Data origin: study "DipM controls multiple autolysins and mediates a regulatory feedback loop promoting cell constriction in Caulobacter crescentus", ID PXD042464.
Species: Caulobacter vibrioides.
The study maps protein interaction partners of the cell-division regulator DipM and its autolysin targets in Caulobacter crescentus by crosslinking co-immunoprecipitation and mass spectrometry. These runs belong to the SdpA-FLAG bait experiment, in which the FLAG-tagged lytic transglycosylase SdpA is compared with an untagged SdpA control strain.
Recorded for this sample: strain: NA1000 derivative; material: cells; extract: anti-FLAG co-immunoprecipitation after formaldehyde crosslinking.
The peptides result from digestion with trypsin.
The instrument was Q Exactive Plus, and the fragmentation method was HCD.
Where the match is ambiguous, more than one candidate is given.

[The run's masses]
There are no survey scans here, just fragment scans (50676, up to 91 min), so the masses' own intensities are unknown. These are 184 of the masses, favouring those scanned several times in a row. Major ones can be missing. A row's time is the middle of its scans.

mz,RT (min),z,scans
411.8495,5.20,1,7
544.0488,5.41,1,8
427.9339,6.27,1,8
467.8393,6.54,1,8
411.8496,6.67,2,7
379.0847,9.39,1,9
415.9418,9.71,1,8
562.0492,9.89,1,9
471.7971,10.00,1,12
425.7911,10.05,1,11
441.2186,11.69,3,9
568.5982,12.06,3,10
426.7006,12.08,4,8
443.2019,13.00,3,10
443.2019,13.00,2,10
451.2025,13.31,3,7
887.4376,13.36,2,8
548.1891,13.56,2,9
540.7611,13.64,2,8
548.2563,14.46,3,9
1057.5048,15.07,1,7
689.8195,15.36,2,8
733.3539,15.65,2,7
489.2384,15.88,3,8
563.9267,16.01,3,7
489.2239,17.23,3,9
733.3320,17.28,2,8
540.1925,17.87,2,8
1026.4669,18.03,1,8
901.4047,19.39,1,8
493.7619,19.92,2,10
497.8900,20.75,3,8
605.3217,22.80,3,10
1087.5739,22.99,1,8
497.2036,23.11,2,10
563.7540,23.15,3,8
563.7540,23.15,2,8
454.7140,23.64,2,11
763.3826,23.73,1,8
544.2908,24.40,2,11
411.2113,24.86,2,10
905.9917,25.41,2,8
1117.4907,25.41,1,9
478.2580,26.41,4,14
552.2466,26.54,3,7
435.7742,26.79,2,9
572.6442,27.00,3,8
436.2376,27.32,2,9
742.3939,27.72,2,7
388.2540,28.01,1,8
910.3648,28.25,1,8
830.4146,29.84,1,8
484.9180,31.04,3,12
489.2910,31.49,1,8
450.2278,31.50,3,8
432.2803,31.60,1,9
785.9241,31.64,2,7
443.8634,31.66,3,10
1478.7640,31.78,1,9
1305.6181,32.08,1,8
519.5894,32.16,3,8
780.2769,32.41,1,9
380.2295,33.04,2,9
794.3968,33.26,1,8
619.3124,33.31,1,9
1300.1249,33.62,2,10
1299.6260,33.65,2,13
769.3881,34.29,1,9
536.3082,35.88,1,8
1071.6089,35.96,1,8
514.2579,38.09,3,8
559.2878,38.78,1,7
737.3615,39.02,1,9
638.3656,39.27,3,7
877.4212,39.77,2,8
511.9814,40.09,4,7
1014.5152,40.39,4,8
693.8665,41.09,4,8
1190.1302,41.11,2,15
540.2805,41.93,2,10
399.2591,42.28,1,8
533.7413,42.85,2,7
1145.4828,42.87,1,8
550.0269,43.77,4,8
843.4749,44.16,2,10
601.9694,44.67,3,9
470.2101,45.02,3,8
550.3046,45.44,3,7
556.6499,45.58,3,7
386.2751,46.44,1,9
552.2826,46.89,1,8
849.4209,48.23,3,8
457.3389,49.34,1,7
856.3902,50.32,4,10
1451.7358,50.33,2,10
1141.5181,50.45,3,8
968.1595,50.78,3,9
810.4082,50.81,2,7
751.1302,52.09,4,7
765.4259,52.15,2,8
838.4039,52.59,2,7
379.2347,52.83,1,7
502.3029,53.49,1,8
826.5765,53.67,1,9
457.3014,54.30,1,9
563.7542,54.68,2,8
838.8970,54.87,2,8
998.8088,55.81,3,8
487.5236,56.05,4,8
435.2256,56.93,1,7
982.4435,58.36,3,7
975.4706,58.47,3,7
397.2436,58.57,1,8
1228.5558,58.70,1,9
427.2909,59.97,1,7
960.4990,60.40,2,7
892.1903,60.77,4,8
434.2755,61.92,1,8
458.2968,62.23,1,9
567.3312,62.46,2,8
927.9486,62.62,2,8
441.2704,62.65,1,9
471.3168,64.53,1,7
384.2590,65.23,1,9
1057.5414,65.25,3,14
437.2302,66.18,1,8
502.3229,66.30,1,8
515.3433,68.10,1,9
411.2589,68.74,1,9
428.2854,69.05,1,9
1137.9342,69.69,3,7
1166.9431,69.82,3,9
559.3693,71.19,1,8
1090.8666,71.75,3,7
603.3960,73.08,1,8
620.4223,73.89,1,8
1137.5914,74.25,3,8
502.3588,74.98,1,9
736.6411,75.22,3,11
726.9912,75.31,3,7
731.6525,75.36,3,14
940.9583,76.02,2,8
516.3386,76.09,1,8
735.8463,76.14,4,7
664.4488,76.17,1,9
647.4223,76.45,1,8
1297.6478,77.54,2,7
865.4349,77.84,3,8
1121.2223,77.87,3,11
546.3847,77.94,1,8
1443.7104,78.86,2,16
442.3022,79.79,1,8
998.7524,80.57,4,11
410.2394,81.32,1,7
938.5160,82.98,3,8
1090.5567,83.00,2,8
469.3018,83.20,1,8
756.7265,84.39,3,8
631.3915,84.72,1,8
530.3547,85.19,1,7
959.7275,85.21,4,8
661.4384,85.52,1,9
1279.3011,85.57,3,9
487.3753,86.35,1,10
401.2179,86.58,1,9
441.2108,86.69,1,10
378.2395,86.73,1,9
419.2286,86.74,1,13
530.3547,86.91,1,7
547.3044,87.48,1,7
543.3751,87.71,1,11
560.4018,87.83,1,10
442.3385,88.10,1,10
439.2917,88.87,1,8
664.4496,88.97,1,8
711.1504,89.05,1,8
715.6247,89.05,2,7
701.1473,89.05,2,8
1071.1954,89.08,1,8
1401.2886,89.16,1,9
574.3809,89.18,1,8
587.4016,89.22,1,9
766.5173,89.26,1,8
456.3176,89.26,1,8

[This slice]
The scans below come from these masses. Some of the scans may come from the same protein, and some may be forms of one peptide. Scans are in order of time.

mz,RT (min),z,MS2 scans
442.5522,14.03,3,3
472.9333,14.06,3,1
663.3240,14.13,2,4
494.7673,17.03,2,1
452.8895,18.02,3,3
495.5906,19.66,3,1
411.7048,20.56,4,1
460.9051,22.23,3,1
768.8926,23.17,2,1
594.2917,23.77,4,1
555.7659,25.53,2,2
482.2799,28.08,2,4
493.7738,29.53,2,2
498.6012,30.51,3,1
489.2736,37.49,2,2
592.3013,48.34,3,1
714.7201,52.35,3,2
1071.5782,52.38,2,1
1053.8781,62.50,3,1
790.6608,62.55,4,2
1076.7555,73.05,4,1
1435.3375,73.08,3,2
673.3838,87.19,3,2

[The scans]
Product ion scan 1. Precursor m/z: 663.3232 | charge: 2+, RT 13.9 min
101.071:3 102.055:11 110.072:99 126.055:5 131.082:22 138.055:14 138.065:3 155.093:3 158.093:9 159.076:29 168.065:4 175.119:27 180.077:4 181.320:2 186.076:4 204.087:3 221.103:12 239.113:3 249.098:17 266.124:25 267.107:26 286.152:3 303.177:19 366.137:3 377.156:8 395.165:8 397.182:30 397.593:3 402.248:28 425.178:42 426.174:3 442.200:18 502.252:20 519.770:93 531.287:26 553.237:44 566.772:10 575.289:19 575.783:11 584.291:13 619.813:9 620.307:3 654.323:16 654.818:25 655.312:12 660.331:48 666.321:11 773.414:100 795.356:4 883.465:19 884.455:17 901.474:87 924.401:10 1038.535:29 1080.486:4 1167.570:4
Interpreted peaks:
immonium Q	101.071
immonium E	102.055
immonium H	110.072
a2	131.082
y1-NH3	158.093
b2	159.076
y1	175.119
internal-EH-CO	239.113
internal-EH-H2O	249.098
internal-HQ	266.124
internal-EH	267.107
y3-NH3	286.152
y3	303.177
internal-EHQ-H2O	377.156
internal-EHQ	395.165
a4	397.182
y4	402.248
b4	425.178
y9++	519.770
y5	531.287
b5	553.237
y10-H2O++	575.289
y10-NH3++	575.783
y10++	584.291
y11++	619.813
precursor-H2O++	654.323
precursor-NH3++	654.818
y6	660.331
b6	666.321
y7	773.414
b7	795.356
y8-H2O	883.465
y8-NH3	884.455
y8	901.474
b8	924.401
y9	1038.535
b10	1080.486
y10	1167.570
Best match: SAEHQIEEVGAR
Match probability: 99%
Lower-ranked matches: none in contention
From: Ketol-acid reductoisomerase (NADP(+)) (ilvC, B8GXW2)

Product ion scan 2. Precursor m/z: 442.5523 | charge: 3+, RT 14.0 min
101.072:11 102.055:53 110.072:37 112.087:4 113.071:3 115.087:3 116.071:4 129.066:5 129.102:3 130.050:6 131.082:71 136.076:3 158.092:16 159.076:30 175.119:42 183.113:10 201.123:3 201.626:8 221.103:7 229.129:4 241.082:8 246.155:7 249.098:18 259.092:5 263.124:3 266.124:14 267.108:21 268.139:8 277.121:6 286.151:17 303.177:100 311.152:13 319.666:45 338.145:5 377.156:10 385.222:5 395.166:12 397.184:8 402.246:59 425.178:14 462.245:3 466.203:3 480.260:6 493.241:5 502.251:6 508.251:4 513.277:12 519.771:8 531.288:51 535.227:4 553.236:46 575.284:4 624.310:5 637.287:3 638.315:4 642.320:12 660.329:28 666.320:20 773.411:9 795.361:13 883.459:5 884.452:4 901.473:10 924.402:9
Same neutral mass as scan 1, in a different charge state and at about the same time. The peaks in common include scan 1's y1, y3, y4, y5, y6, y7, y8 and y9++.
Interpreted peaks:
immonium Q	101.072
immonium E	102.055
immonium H	110.072
immonium R-NH3	112.087
internal-GA	129.066
a2	131.082
y1-NH3	158.092
b2	159.076
y1	175.119
y4++	201.626
y2-NH3	229.129
internal-EE-H2O	241.082
y2	246.155
internal-EH-H2O	249.098
internal-EE	259.092
internal-HQ	266.124
internal-EH	267.108
b5++	277.121
y3-NH3	286.151
y3	303.177
internal-AEH	338.145
internal-EHQ-H2O	377.156
y4-NH3	385.222
internal-EHQ	395.166
a4	397.184
y4	402.246
b4	425.178
internal-AEHQ	466.203
internal-EHQI	508.251
y5-H2O	513.277
y9++	519.771
y5	531.288
b5-H2O	535.227
b5	553.236
y10-H2O++	575.284
y6-H2O	642.320
y6	660.329
b6	666.320
y7	773.411
b7	795.361
y8-H2O	883.459
y8-NH3	884.452
y8	901.473
b8	924.402
Best match: SAEHQIEEVGAR
Match probability: 99%
Lower-ranked matches: none in contention
From: Ketol-acid reductoisomerase (NADP(+)) (ilvC, B8GXW2)

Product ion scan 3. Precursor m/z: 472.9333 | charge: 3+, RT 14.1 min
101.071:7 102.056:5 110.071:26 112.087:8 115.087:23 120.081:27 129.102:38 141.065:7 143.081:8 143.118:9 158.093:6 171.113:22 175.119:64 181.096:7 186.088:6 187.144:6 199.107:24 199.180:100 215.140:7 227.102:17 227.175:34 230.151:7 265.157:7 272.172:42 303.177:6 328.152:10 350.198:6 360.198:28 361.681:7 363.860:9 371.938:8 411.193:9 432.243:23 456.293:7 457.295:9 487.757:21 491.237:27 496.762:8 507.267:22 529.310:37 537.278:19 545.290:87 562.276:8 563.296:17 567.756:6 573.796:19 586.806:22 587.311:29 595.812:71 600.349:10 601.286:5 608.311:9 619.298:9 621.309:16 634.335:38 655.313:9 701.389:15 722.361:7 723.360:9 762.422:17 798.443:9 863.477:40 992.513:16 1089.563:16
Interpreted peaks:
immonium E	102.056
immonium R-NH3	112.087
y1-NH3	158.093
internal-TP-CO	171.113
y1	175.119
internal-TP-H2O	181.096
internal-IT-CO	187.144
internal-TP	199.107
a2	199.180
internal-IT	215.140
internal-PE	227.102
b2	227.175
internal-TK	230.151
internal-TPE	328.152
y9+++	363.860
y7++	432.243
y8-H2O++	487.757
y8++	496.762
y9++	545.290
y4	563.296
y10-H2O++	586.806
y10-H2O++ iso1	587.311
y10++	595.812
y5	634.335
y6	762.422
y7	863.477
y8	992.513
y9	1089.563
Best match: IITPETKAEMKR
Match probability: 99%
Lower-ranked matches: none in contention
From: Ketol-acid reductoisomerase (NADP(+)) (ilvC, B8GXW2)
Another precursor seems to contribute: APRPDANANFGQR [z=3] - y2 303.177, y3 360.198, y4 507.267, b5 537.278, b6 608.311, y5 621.309, b7 722.361

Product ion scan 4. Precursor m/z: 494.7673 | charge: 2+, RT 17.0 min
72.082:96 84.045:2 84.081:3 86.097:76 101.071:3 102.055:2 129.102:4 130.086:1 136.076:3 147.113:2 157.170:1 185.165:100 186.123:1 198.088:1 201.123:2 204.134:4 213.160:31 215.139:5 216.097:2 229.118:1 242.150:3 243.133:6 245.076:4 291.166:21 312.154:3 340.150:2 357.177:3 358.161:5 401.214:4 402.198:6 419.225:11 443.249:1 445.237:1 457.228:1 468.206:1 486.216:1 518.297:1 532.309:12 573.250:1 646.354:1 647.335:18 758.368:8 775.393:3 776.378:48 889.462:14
Interpreted peaks:
immonium V	72.082
immonium E-H2O	84.045
immonium K-NH3	84.081
immonium L/I	86.097
immonium Q	101.071
immonium E	102.055
y1-H2O	129.102
y1-NH3	130.086
y1	147.113
a2	185.165
y2-H2O	186.123
internal-QS-H2O	198.088
internal-DI-CO	201.123
y2	204.134
b2	213.160
internal-LE-CO	215.139
internal-QS	216.097
internal-DI	229.118
internal-IQ	242.150
internal-LE	243.133
internal-ED	245.076
y3	291.166
internal-LED-H2O	340.150
internal-DIQ	357.177
internal-LED	358.161
y4-H2O	401.214
y4-NH3	402.198
y4	419.225
y8++	445.237
b4	457.228
internal-EDIQ	486.216
y5	532.309
y6	647.335
y7-H2O	758.368
y7	776.378
y8	889.462
Best match: VLEDIQSGK
Match probability: 99%
Lower-ranked matches: none in contention
From: Ketol-acid reductoisomerase (NADP(+)) (ilvC, B8GXW2)

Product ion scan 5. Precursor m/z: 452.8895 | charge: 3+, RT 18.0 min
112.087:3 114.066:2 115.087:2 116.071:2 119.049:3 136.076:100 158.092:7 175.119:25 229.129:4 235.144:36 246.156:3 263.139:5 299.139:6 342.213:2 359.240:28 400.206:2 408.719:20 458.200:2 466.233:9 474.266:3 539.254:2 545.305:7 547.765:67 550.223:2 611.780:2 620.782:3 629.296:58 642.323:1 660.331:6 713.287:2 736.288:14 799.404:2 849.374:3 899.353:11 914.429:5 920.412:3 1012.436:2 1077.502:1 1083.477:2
Interpreted peaks:
immonium R-NH3	112.087
immonium Y	136.076
y1-NH3	158.092
y1	175.119
y2-NH3	229.129
a2	235.144
y2	246.156
b2	263.139
y3-NH3	342.213
y3	359.240
y7-NH3++	400.206
y7++	408.719
internal-DRDA	458.200
y8++	466.233
y4	474.266
y9-NH3++	539.254
y5	545.305
y9++	547.765
internal-YDRD	550.223
y10-NH3++	620.782
y10++	629.296
y6-H2O	642.323
y6	660.331
y7-NH3	799.404
y8-NH3	914.429
y9-NH3	1077.502
Best match: VYYDRDADLAR
Match probability: 99%
Lower-ranked matches: none in contention
From: Ketol-acid reductoisomerase (NADP(+)) (ilvC, B8GXW2)

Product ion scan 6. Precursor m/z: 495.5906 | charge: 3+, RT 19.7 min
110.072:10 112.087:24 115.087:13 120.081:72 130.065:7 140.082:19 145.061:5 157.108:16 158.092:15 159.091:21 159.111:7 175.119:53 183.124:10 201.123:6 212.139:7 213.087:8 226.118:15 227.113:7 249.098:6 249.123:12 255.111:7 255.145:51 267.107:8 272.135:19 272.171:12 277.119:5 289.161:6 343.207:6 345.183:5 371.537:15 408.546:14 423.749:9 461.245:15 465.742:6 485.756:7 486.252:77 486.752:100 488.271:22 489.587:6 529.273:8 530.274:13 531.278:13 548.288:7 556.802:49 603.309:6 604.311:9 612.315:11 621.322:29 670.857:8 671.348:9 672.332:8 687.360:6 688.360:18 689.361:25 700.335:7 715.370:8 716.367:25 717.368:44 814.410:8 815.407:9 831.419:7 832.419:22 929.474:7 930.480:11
Interpreted peaks:
immonium H	110.072
immonium R-NH3	112.087
immonium F	120.081
b2	145.061
y1-H2O	157.108
y1-NH3	158.092
y1	175.119
b3-H2O	226.118
y3	343.207
y7++	423.749
y8++	488.271
precursor-H2O+++	489.587
y9-NH3++	548.288
y9++	556.802
y10-H2O++	612.315
y10++	621.322
y11++	670.857
Best match: GSVEHEISFRPAR
Match probability: 99%
Lower-ranked matches: none in contention
From: Aconitate hydratase (acnA, A0A0H3CE29)

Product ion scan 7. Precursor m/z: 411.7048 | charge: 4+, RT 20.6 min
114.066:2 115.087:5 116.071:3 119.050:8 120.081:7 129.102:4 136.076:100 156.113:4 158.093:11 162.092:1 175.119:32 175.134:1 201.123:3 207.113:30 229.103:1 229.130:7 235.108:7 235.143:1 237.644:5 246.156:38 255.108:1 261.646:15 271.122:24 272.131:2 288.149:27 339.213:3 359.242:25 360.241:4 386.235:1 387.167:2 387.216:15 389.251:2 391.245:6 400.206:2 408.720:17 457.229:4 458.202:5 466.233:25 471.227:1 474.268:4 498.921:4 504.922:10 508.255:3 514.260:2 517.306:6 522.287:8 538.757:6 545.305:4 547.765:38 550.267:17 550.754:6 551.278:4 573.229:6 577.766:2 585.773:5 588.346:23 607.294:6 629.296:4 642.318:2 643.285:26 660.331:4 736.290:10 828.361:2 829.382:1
Against scan 5, this peptide measures about 287.14 Da heavier. Recurring here: that scan's y3, y4, y5, y6, y7++, y8++, y9++ and y10++.
Interpreted peaks:
immonium Y	136.076
y1-NH3	158.093
y1	175.119
y2-NH3	229.130
y2	246.156
b2-NH3	271.122
b2	288.149
y3	359.242
b3	387.216
y7-NH3++	400.206
y7++	408.720
y8-H2O++	457.229
internal-DRDA	458.202
y8++	466.233
y4	474.268
y12+++	504.922
y9-H2O++	538.757
y5	545.305
y9++	547.765
b9++	585.773
y10++	629.296
y6-H2O	642.318
b10++	643.285
y6	660.331
Best match: MRVYYDRDADLAR
Match probability: 99%
Lower-ranked matches: none in contention
From: Ketol-acid reductoisomerase (NADP(+)) (ilvC, B8GXW2)

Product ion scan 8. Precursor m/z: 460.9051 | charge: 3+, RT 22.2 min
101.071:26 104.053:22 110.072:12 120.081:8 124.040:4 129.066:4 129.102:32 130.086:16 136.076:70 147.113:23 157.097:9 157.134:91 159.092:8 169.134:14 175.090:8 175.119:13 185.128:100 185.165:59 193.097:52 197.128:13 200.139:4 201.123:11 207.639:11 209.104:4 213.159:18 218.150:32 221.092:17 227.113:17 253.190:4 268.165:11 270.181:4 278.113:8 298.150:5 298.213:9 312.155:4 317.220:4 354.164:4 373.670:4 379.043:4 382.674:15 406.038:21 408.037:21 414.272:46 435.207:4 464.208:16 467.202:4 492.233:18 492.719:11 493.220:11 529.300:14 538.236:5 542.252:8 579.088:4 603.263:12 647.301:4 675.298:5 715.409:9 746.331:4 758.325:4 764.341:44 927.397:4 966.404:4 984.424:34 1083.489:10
Interpreted peaks:
immonium Q	101.071
immonium H	110.072
internal-VG-CO	129.102
immonium Y	136.076
internal-VG	157.097
a2	157.134
b2	185.128
internal-IV-CO	185.165
internal-GY-CO	193.097
y2-H2O	209.104
internal-IV	213.159
internal-GY	221.092
y2	227.113
internal-IVG	270.181
internal-GYG	278.113
y3	298.150
b3	298.213
y7++	354.164
y8-H2O++	373.670
y8++	382.674
y4	435.207
y9++	464.208
y5	492.233
y10++	492.719
y10++ iso1	493.220
y11++	542.252
y6-NH3	603.263
y8-H2O	746.331
y8	764.341
y9	927.397
y10-H2O	966.404
y10	984.424
y11	1083.489
Best match: IAIVGYGSQGHAHA
Match probability: 99%
Lower-ranked matches: none in contention
From: Ketol-acid reductoisomerase (NADP(+)) (ilvC, B8GXW2)

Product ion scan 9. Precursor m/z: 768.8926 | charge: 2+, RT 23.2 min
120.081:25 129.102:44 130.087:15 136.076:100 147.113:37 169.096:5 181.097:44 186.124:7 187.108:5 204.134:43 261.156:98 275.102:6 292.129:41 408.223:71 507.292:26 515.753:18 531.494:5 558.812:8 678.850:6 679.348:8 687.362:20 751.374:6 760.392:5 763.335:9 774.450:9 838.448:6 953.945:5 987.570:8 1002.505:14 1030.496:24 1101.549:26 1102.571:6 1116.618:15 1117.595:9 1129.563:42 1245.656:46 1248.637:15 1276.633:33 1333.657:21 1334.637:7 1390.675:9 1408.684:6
Interpreted peaks:
immonium F	120.081
y1-H2O	129.102
y1-NH3	130.087
immonium Y	136.076
y1	147.113
internal-PA	169.096
y2-H2O	186.124
y2-NH3	187.108
y2	204.134
y3	261.156
b2-NH3	275.102
b2	292.129
y4	408.223
y5	507.292
b9++	515.753
y11++	558.812
y13-NH3++	678.850
y13-NH3++ iso1	679.348
y13++	687.362
b6	763.335
y8	774.450
y10	987.570
a9	1002.505
b9	1030.496
y11	1116.618
b10	1129.563
y12	1245.656
a11	1248.637
b11	1276.633
b12	1333.657
b13	1390.675
Best match: YQEEGRPAVVFGGK
Match probability: 99%
Lower-ranked matches: none in contention
From: Aconitate hydratase (acnA, A0A0H3CE29)

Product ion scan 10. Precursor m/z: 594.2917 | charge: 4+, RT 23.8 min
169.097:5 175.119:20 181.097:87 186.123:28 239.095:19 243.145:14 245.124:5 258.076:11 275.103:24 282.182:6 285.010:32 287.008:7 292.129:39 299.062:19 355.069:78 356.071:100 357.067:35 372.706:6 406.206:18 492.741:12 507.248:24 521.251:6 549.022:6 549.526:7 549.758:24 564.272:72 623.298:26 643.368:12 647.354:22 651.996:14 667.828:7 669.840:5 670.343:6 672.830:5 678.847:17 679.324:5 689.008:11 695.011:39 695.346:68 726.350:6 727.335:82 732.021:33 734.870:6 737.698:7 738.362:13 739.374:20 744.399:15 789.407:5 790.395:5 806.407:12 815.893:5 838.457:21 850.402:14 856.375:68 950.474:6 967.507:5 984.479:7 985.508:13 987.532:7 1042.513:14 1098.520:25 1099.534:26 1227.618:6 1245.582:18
Compared with scan 9, this peptide measures about 837.37 Da heavier. Shared peaks include that scan's b2. Shifted by that mass: that scan's y1 to 984.479 (y9 here), y3 to 1098.520 (y11 here), y4 to 1245.582 (y12 here).
Interpreted peaks:
y1	175.119
internal-GGK	243.145
y2-NH3	245.124
b2-NH3	275.103
b2	292.129
y4	406.206
y9++	492.741
y5	507.248
y10++	521.251
y11++	549.758
y6	564.272
y12++	623.298
y19+++	651.996
y13++	672.830
y20+++	695.011
y20+++ iso1	695.346
y7	727.335
y21+++	737.698
y16++	806.407
b15-NH3++	815.893
y8	856.375
y9	984.479
y11	1098.520
y12	1245.582
Best match: YQEEGRPAVVFGGKEYGTGSSR
Match probability: 99%
Lower-ranked matches: none in contention
From: Aconitate hydratase (acnA, A0A0H3CE29)

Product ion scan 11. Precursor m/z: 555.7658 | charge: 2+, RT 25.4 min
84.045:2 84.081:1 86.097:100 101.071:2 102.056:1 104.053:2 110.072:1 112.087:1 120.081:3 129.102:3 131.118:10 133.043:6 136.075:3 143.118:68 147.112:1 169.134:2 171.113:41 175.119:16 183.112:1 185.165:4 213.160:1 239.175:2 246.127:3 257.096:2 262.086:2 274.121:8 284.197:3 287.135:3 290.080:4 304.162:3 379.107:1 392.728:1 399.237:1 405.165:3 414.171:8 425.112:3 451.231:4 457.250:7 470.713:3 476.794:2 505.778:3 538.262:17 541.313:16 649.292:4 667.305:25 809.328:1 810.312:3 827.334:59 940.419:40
Interpreted peaks:
immonium E-H2O	84.045
immonium L/I	86.097
immonium E	102.056
immonium R-NH3	112.087
immonium F	120.081
immonium C(cam)	133.043
a2	143.118
b2	171.113
y1	175.119
internal-VI-CO	185.165
internal-VI	213.160
internal-IC(cam)-CO	246.127
internal-C(cam)E-CO	262.086
internal-IC(cam)	274.121
b3	284.197
y2-NH3	287.135
internal-C(cam)E	290.080
y2	304.162
y6-H2O++	405.165
y6++	414.171
y3	451.231
y7++	470.713
y4	538.262
y5-H2O	649.292
y5	667.305
y6-H2O	809.328
y6-NH3	810.312
y6	827.334
y7	940.419
Best match: AVIC(cam)ESFER
Match probability: 99%
Lower-ranked matches: none in contention
From: Aconitate hydratase (acnA, A0A0H3CE29)

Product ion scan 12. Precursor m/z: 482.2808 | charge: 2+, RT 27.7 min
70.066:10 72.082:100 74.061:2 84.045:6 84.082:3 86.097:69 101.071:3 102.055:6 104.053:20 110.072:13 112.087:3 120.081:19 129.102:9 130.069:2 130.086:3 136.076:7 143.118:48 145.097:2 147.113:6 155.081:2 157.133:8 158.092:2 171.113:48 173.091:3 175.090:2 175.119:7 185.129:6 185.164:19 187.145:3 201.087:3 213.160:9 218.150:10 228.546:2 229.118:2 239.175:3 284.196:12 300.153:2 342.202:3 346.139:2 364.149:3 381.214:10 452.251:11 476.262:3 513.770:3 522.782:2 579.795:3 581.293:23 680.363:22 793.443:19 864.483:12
Interpreted peaks:
immonium V	72.082
immonium E-H2O	84.045
immonium K-NH3	84.082
immonium L/I	86.097
immonium E	102.055
y1-H2O	129.102
y1-NH3	130.086
immonium Y	136.076
a2	143.118
y1	147.113
internal-AL-CO	157.133
b2	171.113
internal-EA-CO	173.091
internal-AL	185.129
internal-LV-CO	185.164
internal-EA	201.087
internal-LV	213.160
y2	218.150
internal-VE	229.118
b3	284.196
internal-VEA	300.153
internal-LVE	342.202
internal-EAY-H2O	346.139
internal-EAY	364.149
y3	381.214
y4	452.251
y5	581.293
y6	680.363
y7	793.443
y8	864.483
Best match: VALVEAYAK
Match probability: 99%
Lower-ranked matches: none in contention
From: Aconitate hydratase (acnA, A0A0H3CE29)

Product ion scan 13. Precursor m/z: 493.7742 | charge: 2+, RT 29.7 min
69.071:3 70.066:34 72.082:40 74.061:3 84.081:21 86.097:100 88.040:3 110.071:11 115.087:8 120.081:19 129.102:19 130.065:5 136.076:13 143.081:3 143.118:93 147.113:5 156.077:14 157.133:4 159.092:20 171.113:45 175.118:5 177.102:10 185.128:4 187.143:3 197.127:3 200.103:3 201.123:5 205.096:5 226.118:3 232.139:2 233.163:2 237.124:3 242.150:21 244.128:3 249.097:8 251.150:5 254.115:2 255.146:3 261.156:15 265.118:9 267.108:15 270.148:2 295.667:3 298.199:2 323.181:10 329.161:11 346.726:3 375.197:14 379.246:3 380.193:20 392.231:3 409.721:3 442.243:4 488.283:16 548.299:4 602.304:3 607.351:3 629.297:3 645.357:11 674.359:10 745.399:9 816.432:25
Interpreted peaks:
immonium V	72.082
immonium K-NH3	84.081
immonium L/I	86.097
internal-AA-CO	115.087
y1-H2O	129.102
internal-AA	143.081
a2	143.118
y1	147.113
immonium W	159.092
b2	171.113
b3	242.150
y2-NH3	244.128
y2	261.156
internal-AAW	329.161
y3	375.197
internal-AAWL	442.243
y4	488.283
y5	674.359
y6	745.399
y7	816.432
Best match: AVAAWLNNK
Match probability: 99%
Lower-ranked matches: none in contention
From: Aconitate hydratase (acnA, A0A0H3CE29)

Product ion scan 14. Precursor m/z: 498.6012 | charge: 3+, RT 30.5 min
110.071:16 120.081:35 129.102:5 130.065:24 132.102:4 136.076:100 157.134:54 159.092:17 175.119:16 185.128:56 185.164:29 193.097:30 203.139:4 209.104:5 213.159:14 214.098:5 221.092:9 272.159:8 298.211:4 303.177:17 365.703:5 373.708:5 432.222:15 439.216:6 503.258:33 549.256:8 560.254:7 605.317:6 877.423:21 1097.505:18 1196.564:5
Compared with scan 8, this peptide measures about 113.09 Da heavier. The peaks in common include that scan's b2 and b3. Shifted by that mass, divided by the ion's charge: scan 8's y5 to 605.317 (y6 here), y8 to 877.423 (y9 here), y8++ to 439.216 (y9++ here), y10 to 1097.505 (y11 here), y10++ to 549.256 (y11++ here).
Interpreted peaks:
immonium H	110.071
y1	132.102
immonium Y	136.076
a2	157.134
b2	185.128
internal-IV-CO	185.164
internal-GY-CO	193.097
y2	203.139
internal-HA	209.104
internal-IV	213.159
internal-GY	221.092
b3	298.211
y9++	439.216
y11++	549.256
y6	605.317
y9	877.423
y11	1097.505
y12	1196.564
Best match: IAIVGYGSQGHAHAL
Match probability: 99%
Lower-ranked matches: none in contention
From: Ketol-acid reductoisomerase (NADP(+)) (ilvC, B8GXW2)

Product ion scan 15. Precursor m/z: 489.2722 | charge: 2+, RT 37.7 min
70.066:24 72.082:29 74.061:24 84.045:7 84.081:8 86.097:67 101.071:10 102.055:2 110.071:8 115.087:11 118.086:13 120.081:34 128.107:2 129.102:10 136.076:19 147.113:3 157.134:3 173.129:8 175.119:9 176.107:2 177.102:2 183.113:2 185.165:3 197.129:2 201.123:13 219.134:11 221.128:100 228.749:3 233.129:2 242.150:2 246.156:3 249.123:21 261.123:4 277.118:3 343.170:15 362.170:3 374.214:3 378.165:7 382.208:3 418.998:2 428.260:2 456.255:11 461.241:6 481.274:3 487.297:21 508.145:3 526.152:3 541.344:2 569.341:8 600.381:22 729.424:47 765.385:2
Interpreted peaks:
a1	74.061
immonium E-H2O	84.045
immonium L/I	86.097
immonium Q	101.071
immonium E	102.055
immonium F	120.081
y1	175.119
a2	221.128
internal-LQ	242.150
y2	246.156
b2	249.123
internal-FE	277.118
y3	374.214
b3	378.165
y4	487.297
y5	600.381
y6	729.424
Best match: TFEILQAR
Match probability: 90%
Lower-ranked matches: none in contention
From: Uncharacterized protein (CCNA_02672, A0A0H3CB48)

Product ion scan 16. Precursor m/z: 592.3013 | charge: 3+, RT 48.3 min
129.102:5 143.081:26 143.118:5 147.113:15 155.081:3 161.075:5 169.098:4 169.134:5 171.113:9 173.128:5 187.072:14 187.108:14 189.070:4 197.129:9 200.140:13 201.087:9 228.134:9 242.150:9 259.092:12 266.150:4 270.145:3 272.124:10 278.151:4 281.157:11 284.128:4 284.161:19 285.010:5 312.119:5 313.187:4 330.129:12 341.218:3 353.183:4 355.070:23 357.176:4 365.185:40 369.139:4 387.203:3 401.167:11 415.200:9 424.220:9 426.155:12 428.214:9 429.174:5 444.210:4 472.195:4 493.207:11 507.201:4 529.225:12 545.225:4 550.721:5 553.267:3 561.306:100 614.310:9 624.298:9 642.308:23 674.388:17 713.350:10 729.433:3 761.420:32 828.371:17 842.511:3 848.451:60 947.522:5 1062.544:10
Interpreted peaks:
y1-H2O	129.102
b2	143.081
internal-GL-CO	143.118
y1	147.113
internal-VS-H2O	169.098
internal-PV-CO	169.134
internal-GL	171.113
internal-AD	187.072
internal-VS	187.108
internal-PV	197.129
internal-AE	201.087
internal-AGL	242.150
internal-EE	259.092
internal-PVS-H2O	266.150
b3	272.124
y2	278.151
y5++	281.157
internal-PVS	284.161
internal-AEE-H2O	312.119
internal-AGLA	313.187
internal-AEE	330.129
internal-GLAD	357.176
y3	365.185
b4	401.167
internal-PVSM	415.200
b6	529.225
y5	561.306
a7	614.310
b7-H2O	624.298
b7	642.308
y6	674.388
b8	713.350
y7	761.420
b9	828.371
y8	848.451
y9	947.522
y10	1062.544
Best match: AAEEAGLADVSSLPVSMK
Match probability: 99%
Lower-ranked matches: none in contention
From: Aconitate hydratase (acnA, A0A0H3CE29)

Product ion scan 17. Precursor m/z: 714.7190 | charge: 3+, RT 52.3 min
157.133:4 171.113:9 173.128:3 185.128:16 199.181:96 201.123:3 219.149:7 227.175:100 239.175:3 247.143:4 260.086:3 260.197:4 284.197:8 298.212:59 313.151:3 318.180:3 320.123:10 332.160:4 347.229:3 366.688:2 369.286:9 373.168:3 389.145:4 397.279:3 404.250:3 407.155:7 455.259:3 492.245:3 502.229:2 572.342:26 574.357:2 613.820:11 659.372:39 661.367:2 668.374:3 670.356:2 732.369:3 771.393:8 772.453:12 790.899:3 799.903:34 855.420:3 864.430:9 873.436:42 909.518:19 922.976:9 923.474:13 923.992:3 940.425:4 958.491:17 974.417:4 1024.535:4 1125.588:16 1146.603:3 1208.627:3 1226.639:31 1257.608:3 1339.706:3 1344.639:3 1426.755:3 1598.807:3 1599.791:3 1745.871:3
Interpreted peaks:
internal-LA-CO	157.133
internal-AV	171.113
internal-SI-CO	173.128
internal-LA	185.128
a2	199.181
internal-SI	201.123
internal-VF-CO	219.149
b2	227.175
internal-VF	247.143
internal-GDS	260.086
y2	260.197
internal-LAV	284.197
b3	298.212
internal-SPAG	313.151
internal-AVF	318.180
internal-FGD	320.123
y3	347.229
a4	369.286
b4	397.279
y4	404.250
internal-FGDS	407.155
y9++	455.259
y6	572.342
y12++	613.820
y7	659.372
y13-H2O++	661.367
y13++	670.356
y15++	771.393
y8	772.453
y16-H2O++	790.899
y16++	799.903
y17-H2O++	864.430
y17++	873.436
y9	909.518
y18++	922.976
y18++ iso1	923.474
y19++	958.491
y10	1024.535
y11	1125.588
y12-H2O	1208.627
y12	1226.639
y13	1339.706
y14	1426.755
y16	1598.807
y17	1745.871
Best match: ILAVFGDSITTDHISPAGSIK
Match probability: 99%
Lower-ranked matches: none in contention
From: Aconitate hydratase (acnA, A0A0H3CE29)

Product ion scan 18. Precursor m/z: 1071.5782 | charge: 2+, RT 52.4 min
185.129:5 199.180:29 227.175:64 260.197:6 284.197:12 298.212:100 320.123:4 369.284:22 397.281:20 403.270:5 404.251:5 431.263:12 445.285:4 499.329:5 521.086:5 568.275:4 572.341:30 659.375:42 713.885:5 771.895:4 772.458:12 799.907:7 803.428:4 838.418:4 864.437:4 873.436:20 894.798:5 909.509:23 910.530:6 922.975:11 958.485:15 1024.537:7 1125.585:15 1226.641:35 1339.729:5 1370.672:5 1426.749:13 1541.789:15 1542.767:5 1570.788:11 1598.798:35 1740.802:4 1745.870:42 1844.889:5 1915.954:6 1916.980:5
The same neutral mass as scan 17, at another charge and at about the same time. Recurring here: scan 17's y13, y14, y16, y16++, y17, y17++, y18++ and y19++.
Interpreted peaks:
internal-LA	185.129
a2	199.180
b2	227.175
y2	260.197
internal-LAV	284.197
b3	298.212
internal-FGD	320.123
a4	369.284
b4	397.281
y4	404.251
internal-LAVF	431.263
y6	572.341
y7	659.375
y14++	713.885
y8	772.458
y16++	799.907
b8	803.428
y17-H2O++	864.437
y17++	873.436
y9	909.509
y18++	922.975
y19++	958.485
y10	1024.537
y11	1125.585
y12	1226.641
y13	1339.729
b13	1370.672
y14	1426.749
y15	1541.789
b15	1570.788
y16	1598.798
y17	1745.870
y19	1915.954
Best match: ILAVFGDSITTDHISPAGSIK
Match probability: 99%
Lower-ranked matches: none in contention
From: Aconitate hydratase (acnA, A0A0H3CE29)

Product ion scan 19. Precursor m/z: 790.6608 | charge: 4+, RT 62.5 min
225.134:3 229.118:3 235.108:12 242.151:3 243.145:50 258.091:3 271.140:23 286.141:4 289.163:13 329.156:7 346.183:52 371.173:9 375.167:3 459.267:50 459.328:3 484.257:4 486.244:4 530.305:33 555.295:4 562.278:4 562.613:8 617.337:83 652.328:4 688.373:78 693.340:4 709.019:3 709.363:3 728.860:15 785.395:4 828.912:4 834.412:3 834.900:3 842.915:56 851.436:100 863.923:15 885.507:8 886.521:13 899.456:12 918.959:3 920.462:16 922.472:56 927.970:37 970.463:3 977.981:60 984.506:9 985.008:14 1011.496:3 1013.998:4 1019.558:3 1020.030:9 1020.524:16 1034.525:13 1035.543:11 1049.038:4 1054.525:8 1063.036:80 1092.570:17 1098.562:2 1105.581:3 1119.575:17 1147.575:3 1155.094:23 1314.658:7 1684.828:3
Interpreted peaks:
internal-LD	229.118
internal-AY	235.108
internal-GLA	242.151
a4	243.145
internal-PC(cam)	258.091
b4	271.140
internal-DLG	286.141
y3	289.163
y4-NH3	329.156
y4	346.183
internal-PC(cam)L	371.173
y5	459.267
internal-PC(cam)LI	484.257
y6	530.305
internal-PC(cam)LIA	555.295
y7	617.337
b20+++	652.328
y8	688.373
b22+++	709.019
y9-NH3	834.412
y9	851.436
b18++	863.923
b19++	920.462
y10	922.472
b20++	977.981
b21++	1034.525
b22-NH3++	1054.525
b22++	1063.036
y12	1092.570
b23++	1119.575
b24++	1155.094
Best match: GGGVPC(cam)LIAVHHNATGNALDLGLAYASAIGGGR
Match probability: 90%
Lower-ranked matches: none in contention
From: Ketol-acid reductoisomerase (NADP(+)) (ilvC, B8GXW2)

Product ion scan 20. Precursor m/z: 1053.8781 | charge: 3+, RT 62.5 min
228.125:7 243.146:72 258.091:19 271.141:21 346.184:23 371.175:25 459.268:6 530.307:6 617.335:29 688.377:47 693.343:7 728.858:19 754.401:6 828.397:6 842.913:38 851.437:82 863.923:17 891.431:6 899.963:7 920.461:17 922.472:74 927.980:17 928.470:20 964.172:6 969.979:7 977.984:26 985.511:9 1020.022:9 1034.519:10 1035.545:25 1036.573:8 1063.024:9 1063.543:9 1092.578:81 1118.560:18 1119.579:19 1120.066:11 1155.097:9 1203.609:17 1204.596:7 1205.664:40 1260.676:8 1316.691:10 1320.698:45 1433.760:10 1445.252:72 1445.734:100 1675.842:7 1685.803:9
The same neutral mass as scan 19, at another charge and at about the same time. The peaks in common include scan 19's y4, y5, y6, y7, y8, y9, y10 and y12.
Interpreted peaks:
a4	243.146
internal-PC(cam)	258.091
b4	271.141
y4	346.184
internal-PC(cam)L	371.175
y5	459.268
y6	530.307
y7	617.335
y8	688.377
b8	754.401
b17++	828.397
y9	851.437
b18++	863.923
b19++	920.461
y10	922.472
b20++	977.984
b21++	1034.519
y11	1035.545
b22++	1063.024
y12	1092.578
y23++	1118.560
b23++	1119.579
b24++	1155.097
y25++	1203.609
y13	1205.664
y27++	1316.691
y14	1320.698
y15	1433.760
y29++	1445.252
Best match: GGGVPC(cam)LIAVHHNATGNALDLGLAYASAIGGGR
Match probability: 99%
Lower-ranked matches: none in contention
From: Ketol-acid reductoisomerase (NADP(+)) (ilvC, B8GXW2)

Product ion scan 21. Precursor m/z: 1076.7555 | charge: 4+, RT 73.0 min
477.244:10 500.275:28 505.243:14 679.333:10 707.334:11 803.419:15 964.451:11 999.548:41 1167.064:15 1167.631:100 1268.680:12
Interpreted peaks:
y9++	500.275
internal-PPYF	505.243
a7	679.333
b7	707.334
y7	803.419
b9	964.451
y9	999.548
y21++	1167.064
y11	1167.631
y12	1268.680
Best match: VTGGQTYAWEADSTYVQNPPYFPNMSMTPAPVTDIVEAR
Match probability: 60%
Lower-ranked matches: none in contention
From: Aconitate hydratase (acnA, A0A0H3CE29), if the peptide is right

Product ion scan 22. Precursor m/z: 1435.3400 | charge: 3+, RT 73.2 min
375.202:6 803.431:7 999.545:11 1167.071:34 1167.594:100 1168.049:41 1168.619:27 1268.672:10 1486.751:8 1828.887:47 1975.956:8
Interpreted peaks:
y3	375.202
y7	803.431
y9	999.545
y21++	1167.071
y12	1268.672
y14	1486.751
y17	1828.887
y18	1975.956
Best match: VTGGQTYAWEADSTYVQNPPYFPNMSMTPAPVTDIVEAR
Match probability: 60%
Lower-ranked matches: none in contention
From: Aconitate hydratase (acnA, A0A0H3CE29), if the peptide is right

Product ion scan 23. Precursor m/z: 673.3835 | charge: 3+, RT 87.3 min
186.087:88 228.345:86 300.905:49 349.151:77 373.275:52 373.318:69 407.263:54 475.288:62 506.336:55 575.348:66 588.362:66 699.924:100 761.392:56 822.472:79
Interpreted peaks:
b2	186.087
b3	349.151
internal-PPLV	407.263
y5	475.288
internal-PPLVV	506.336
y14++	699.924
y8	822.472
Best match: ANYLASPPLVVAYALAGSLK
Match probability: 90%
Lower-ranked matches: none in contention
From: Aconitate hydratase (acnA, A0A0H3CE29)

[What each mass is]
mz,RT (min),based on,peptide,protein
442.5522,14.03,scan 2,SAEHQIEEVGAR,ilvC
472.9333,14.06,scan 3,IITPETKAEMKR,ilvC
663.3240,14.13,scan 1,SAEHQIEEVGAR,ilvC
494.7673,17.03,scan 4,VLEDIQSGK,ilvC
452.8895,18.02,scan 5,VYYDRDADLAR,ilvC
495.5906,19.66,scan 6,GSVEHEISFRPAR,acnA
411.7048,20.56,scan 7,MRVYYDRDADLAR,ilvC
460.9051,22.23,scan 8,IAIVGYGSQGHAHA,ilvC
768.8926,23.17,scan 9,YQEEGRPAVVFGGK,acnA
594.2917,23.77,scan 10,YQEEGRPAVVFGGKEYGTGSSR,acnA
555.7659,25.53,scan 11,AVIC(cam)ESFER,acnA
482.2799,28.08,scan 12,VALVEAYAK,acnA
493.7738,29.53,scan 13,AVAAWLNNK,acnA
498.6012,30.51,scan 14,IAIVGYGSQGHAHAL,ilvC
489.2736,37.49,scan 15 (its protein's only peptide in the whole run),TFEILQAR,Uncharacterized protein (A0A0H3CB48) (rests on one peptide)
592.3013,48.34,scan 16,AAEEAGLADVSSLPVSMK,acnA
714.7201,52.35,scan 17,ILAVFGDSITTDHISPAGSIK,acnA
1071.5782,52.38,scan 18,ILAVFGDSITTDHISPAGSIK,acnA
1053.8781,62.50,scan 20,GGGVPC(cam)LIAVHHNATGNALDLGLAYASAIGGGR,ilvC
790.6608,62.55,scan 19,GGGVPC(cam)LIAVHHNATGNALDLGLAYASAIGGGR,ilvC
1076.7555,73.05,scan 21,VTGGQTYAWEADSTYVQNPPYFPNMSMTPAPVTDIVEAR (uncertain),"acnA, if the peptide is right"
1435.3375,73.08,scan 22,VTGGQTYAWEADSTYVQNPPYFPNMSMTPAPVTDIVEAR (uncertain),"acnA, if the peptide is right"
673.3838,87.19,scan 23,ANYLASPPLVVAYALAGSLK,acnA

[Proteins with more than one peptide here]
- Scans 1, 2, 3, 4, 5, 7, 8, 14, 19 and 20: 8 peptides of Ketol-acid reductoisomerase (NADP(+)) (ilvC, B8GXW2). These scans cover residues 1-13, 19-33, 144-176, 266-286 and 309-320 of its 339 residues.
- Scans 6, 9, 10, 11, 12, 13, 16, 17, 18 and 23: 9 peptides of Aconitate hydratase (acnA, A0A0H3CE29). These scans cover residues 27-44, 66-87, 339-347, 547-566, 666-686, 759-780 and 794-802 of its 895 residues. Scans 21 and 22 may belong here too.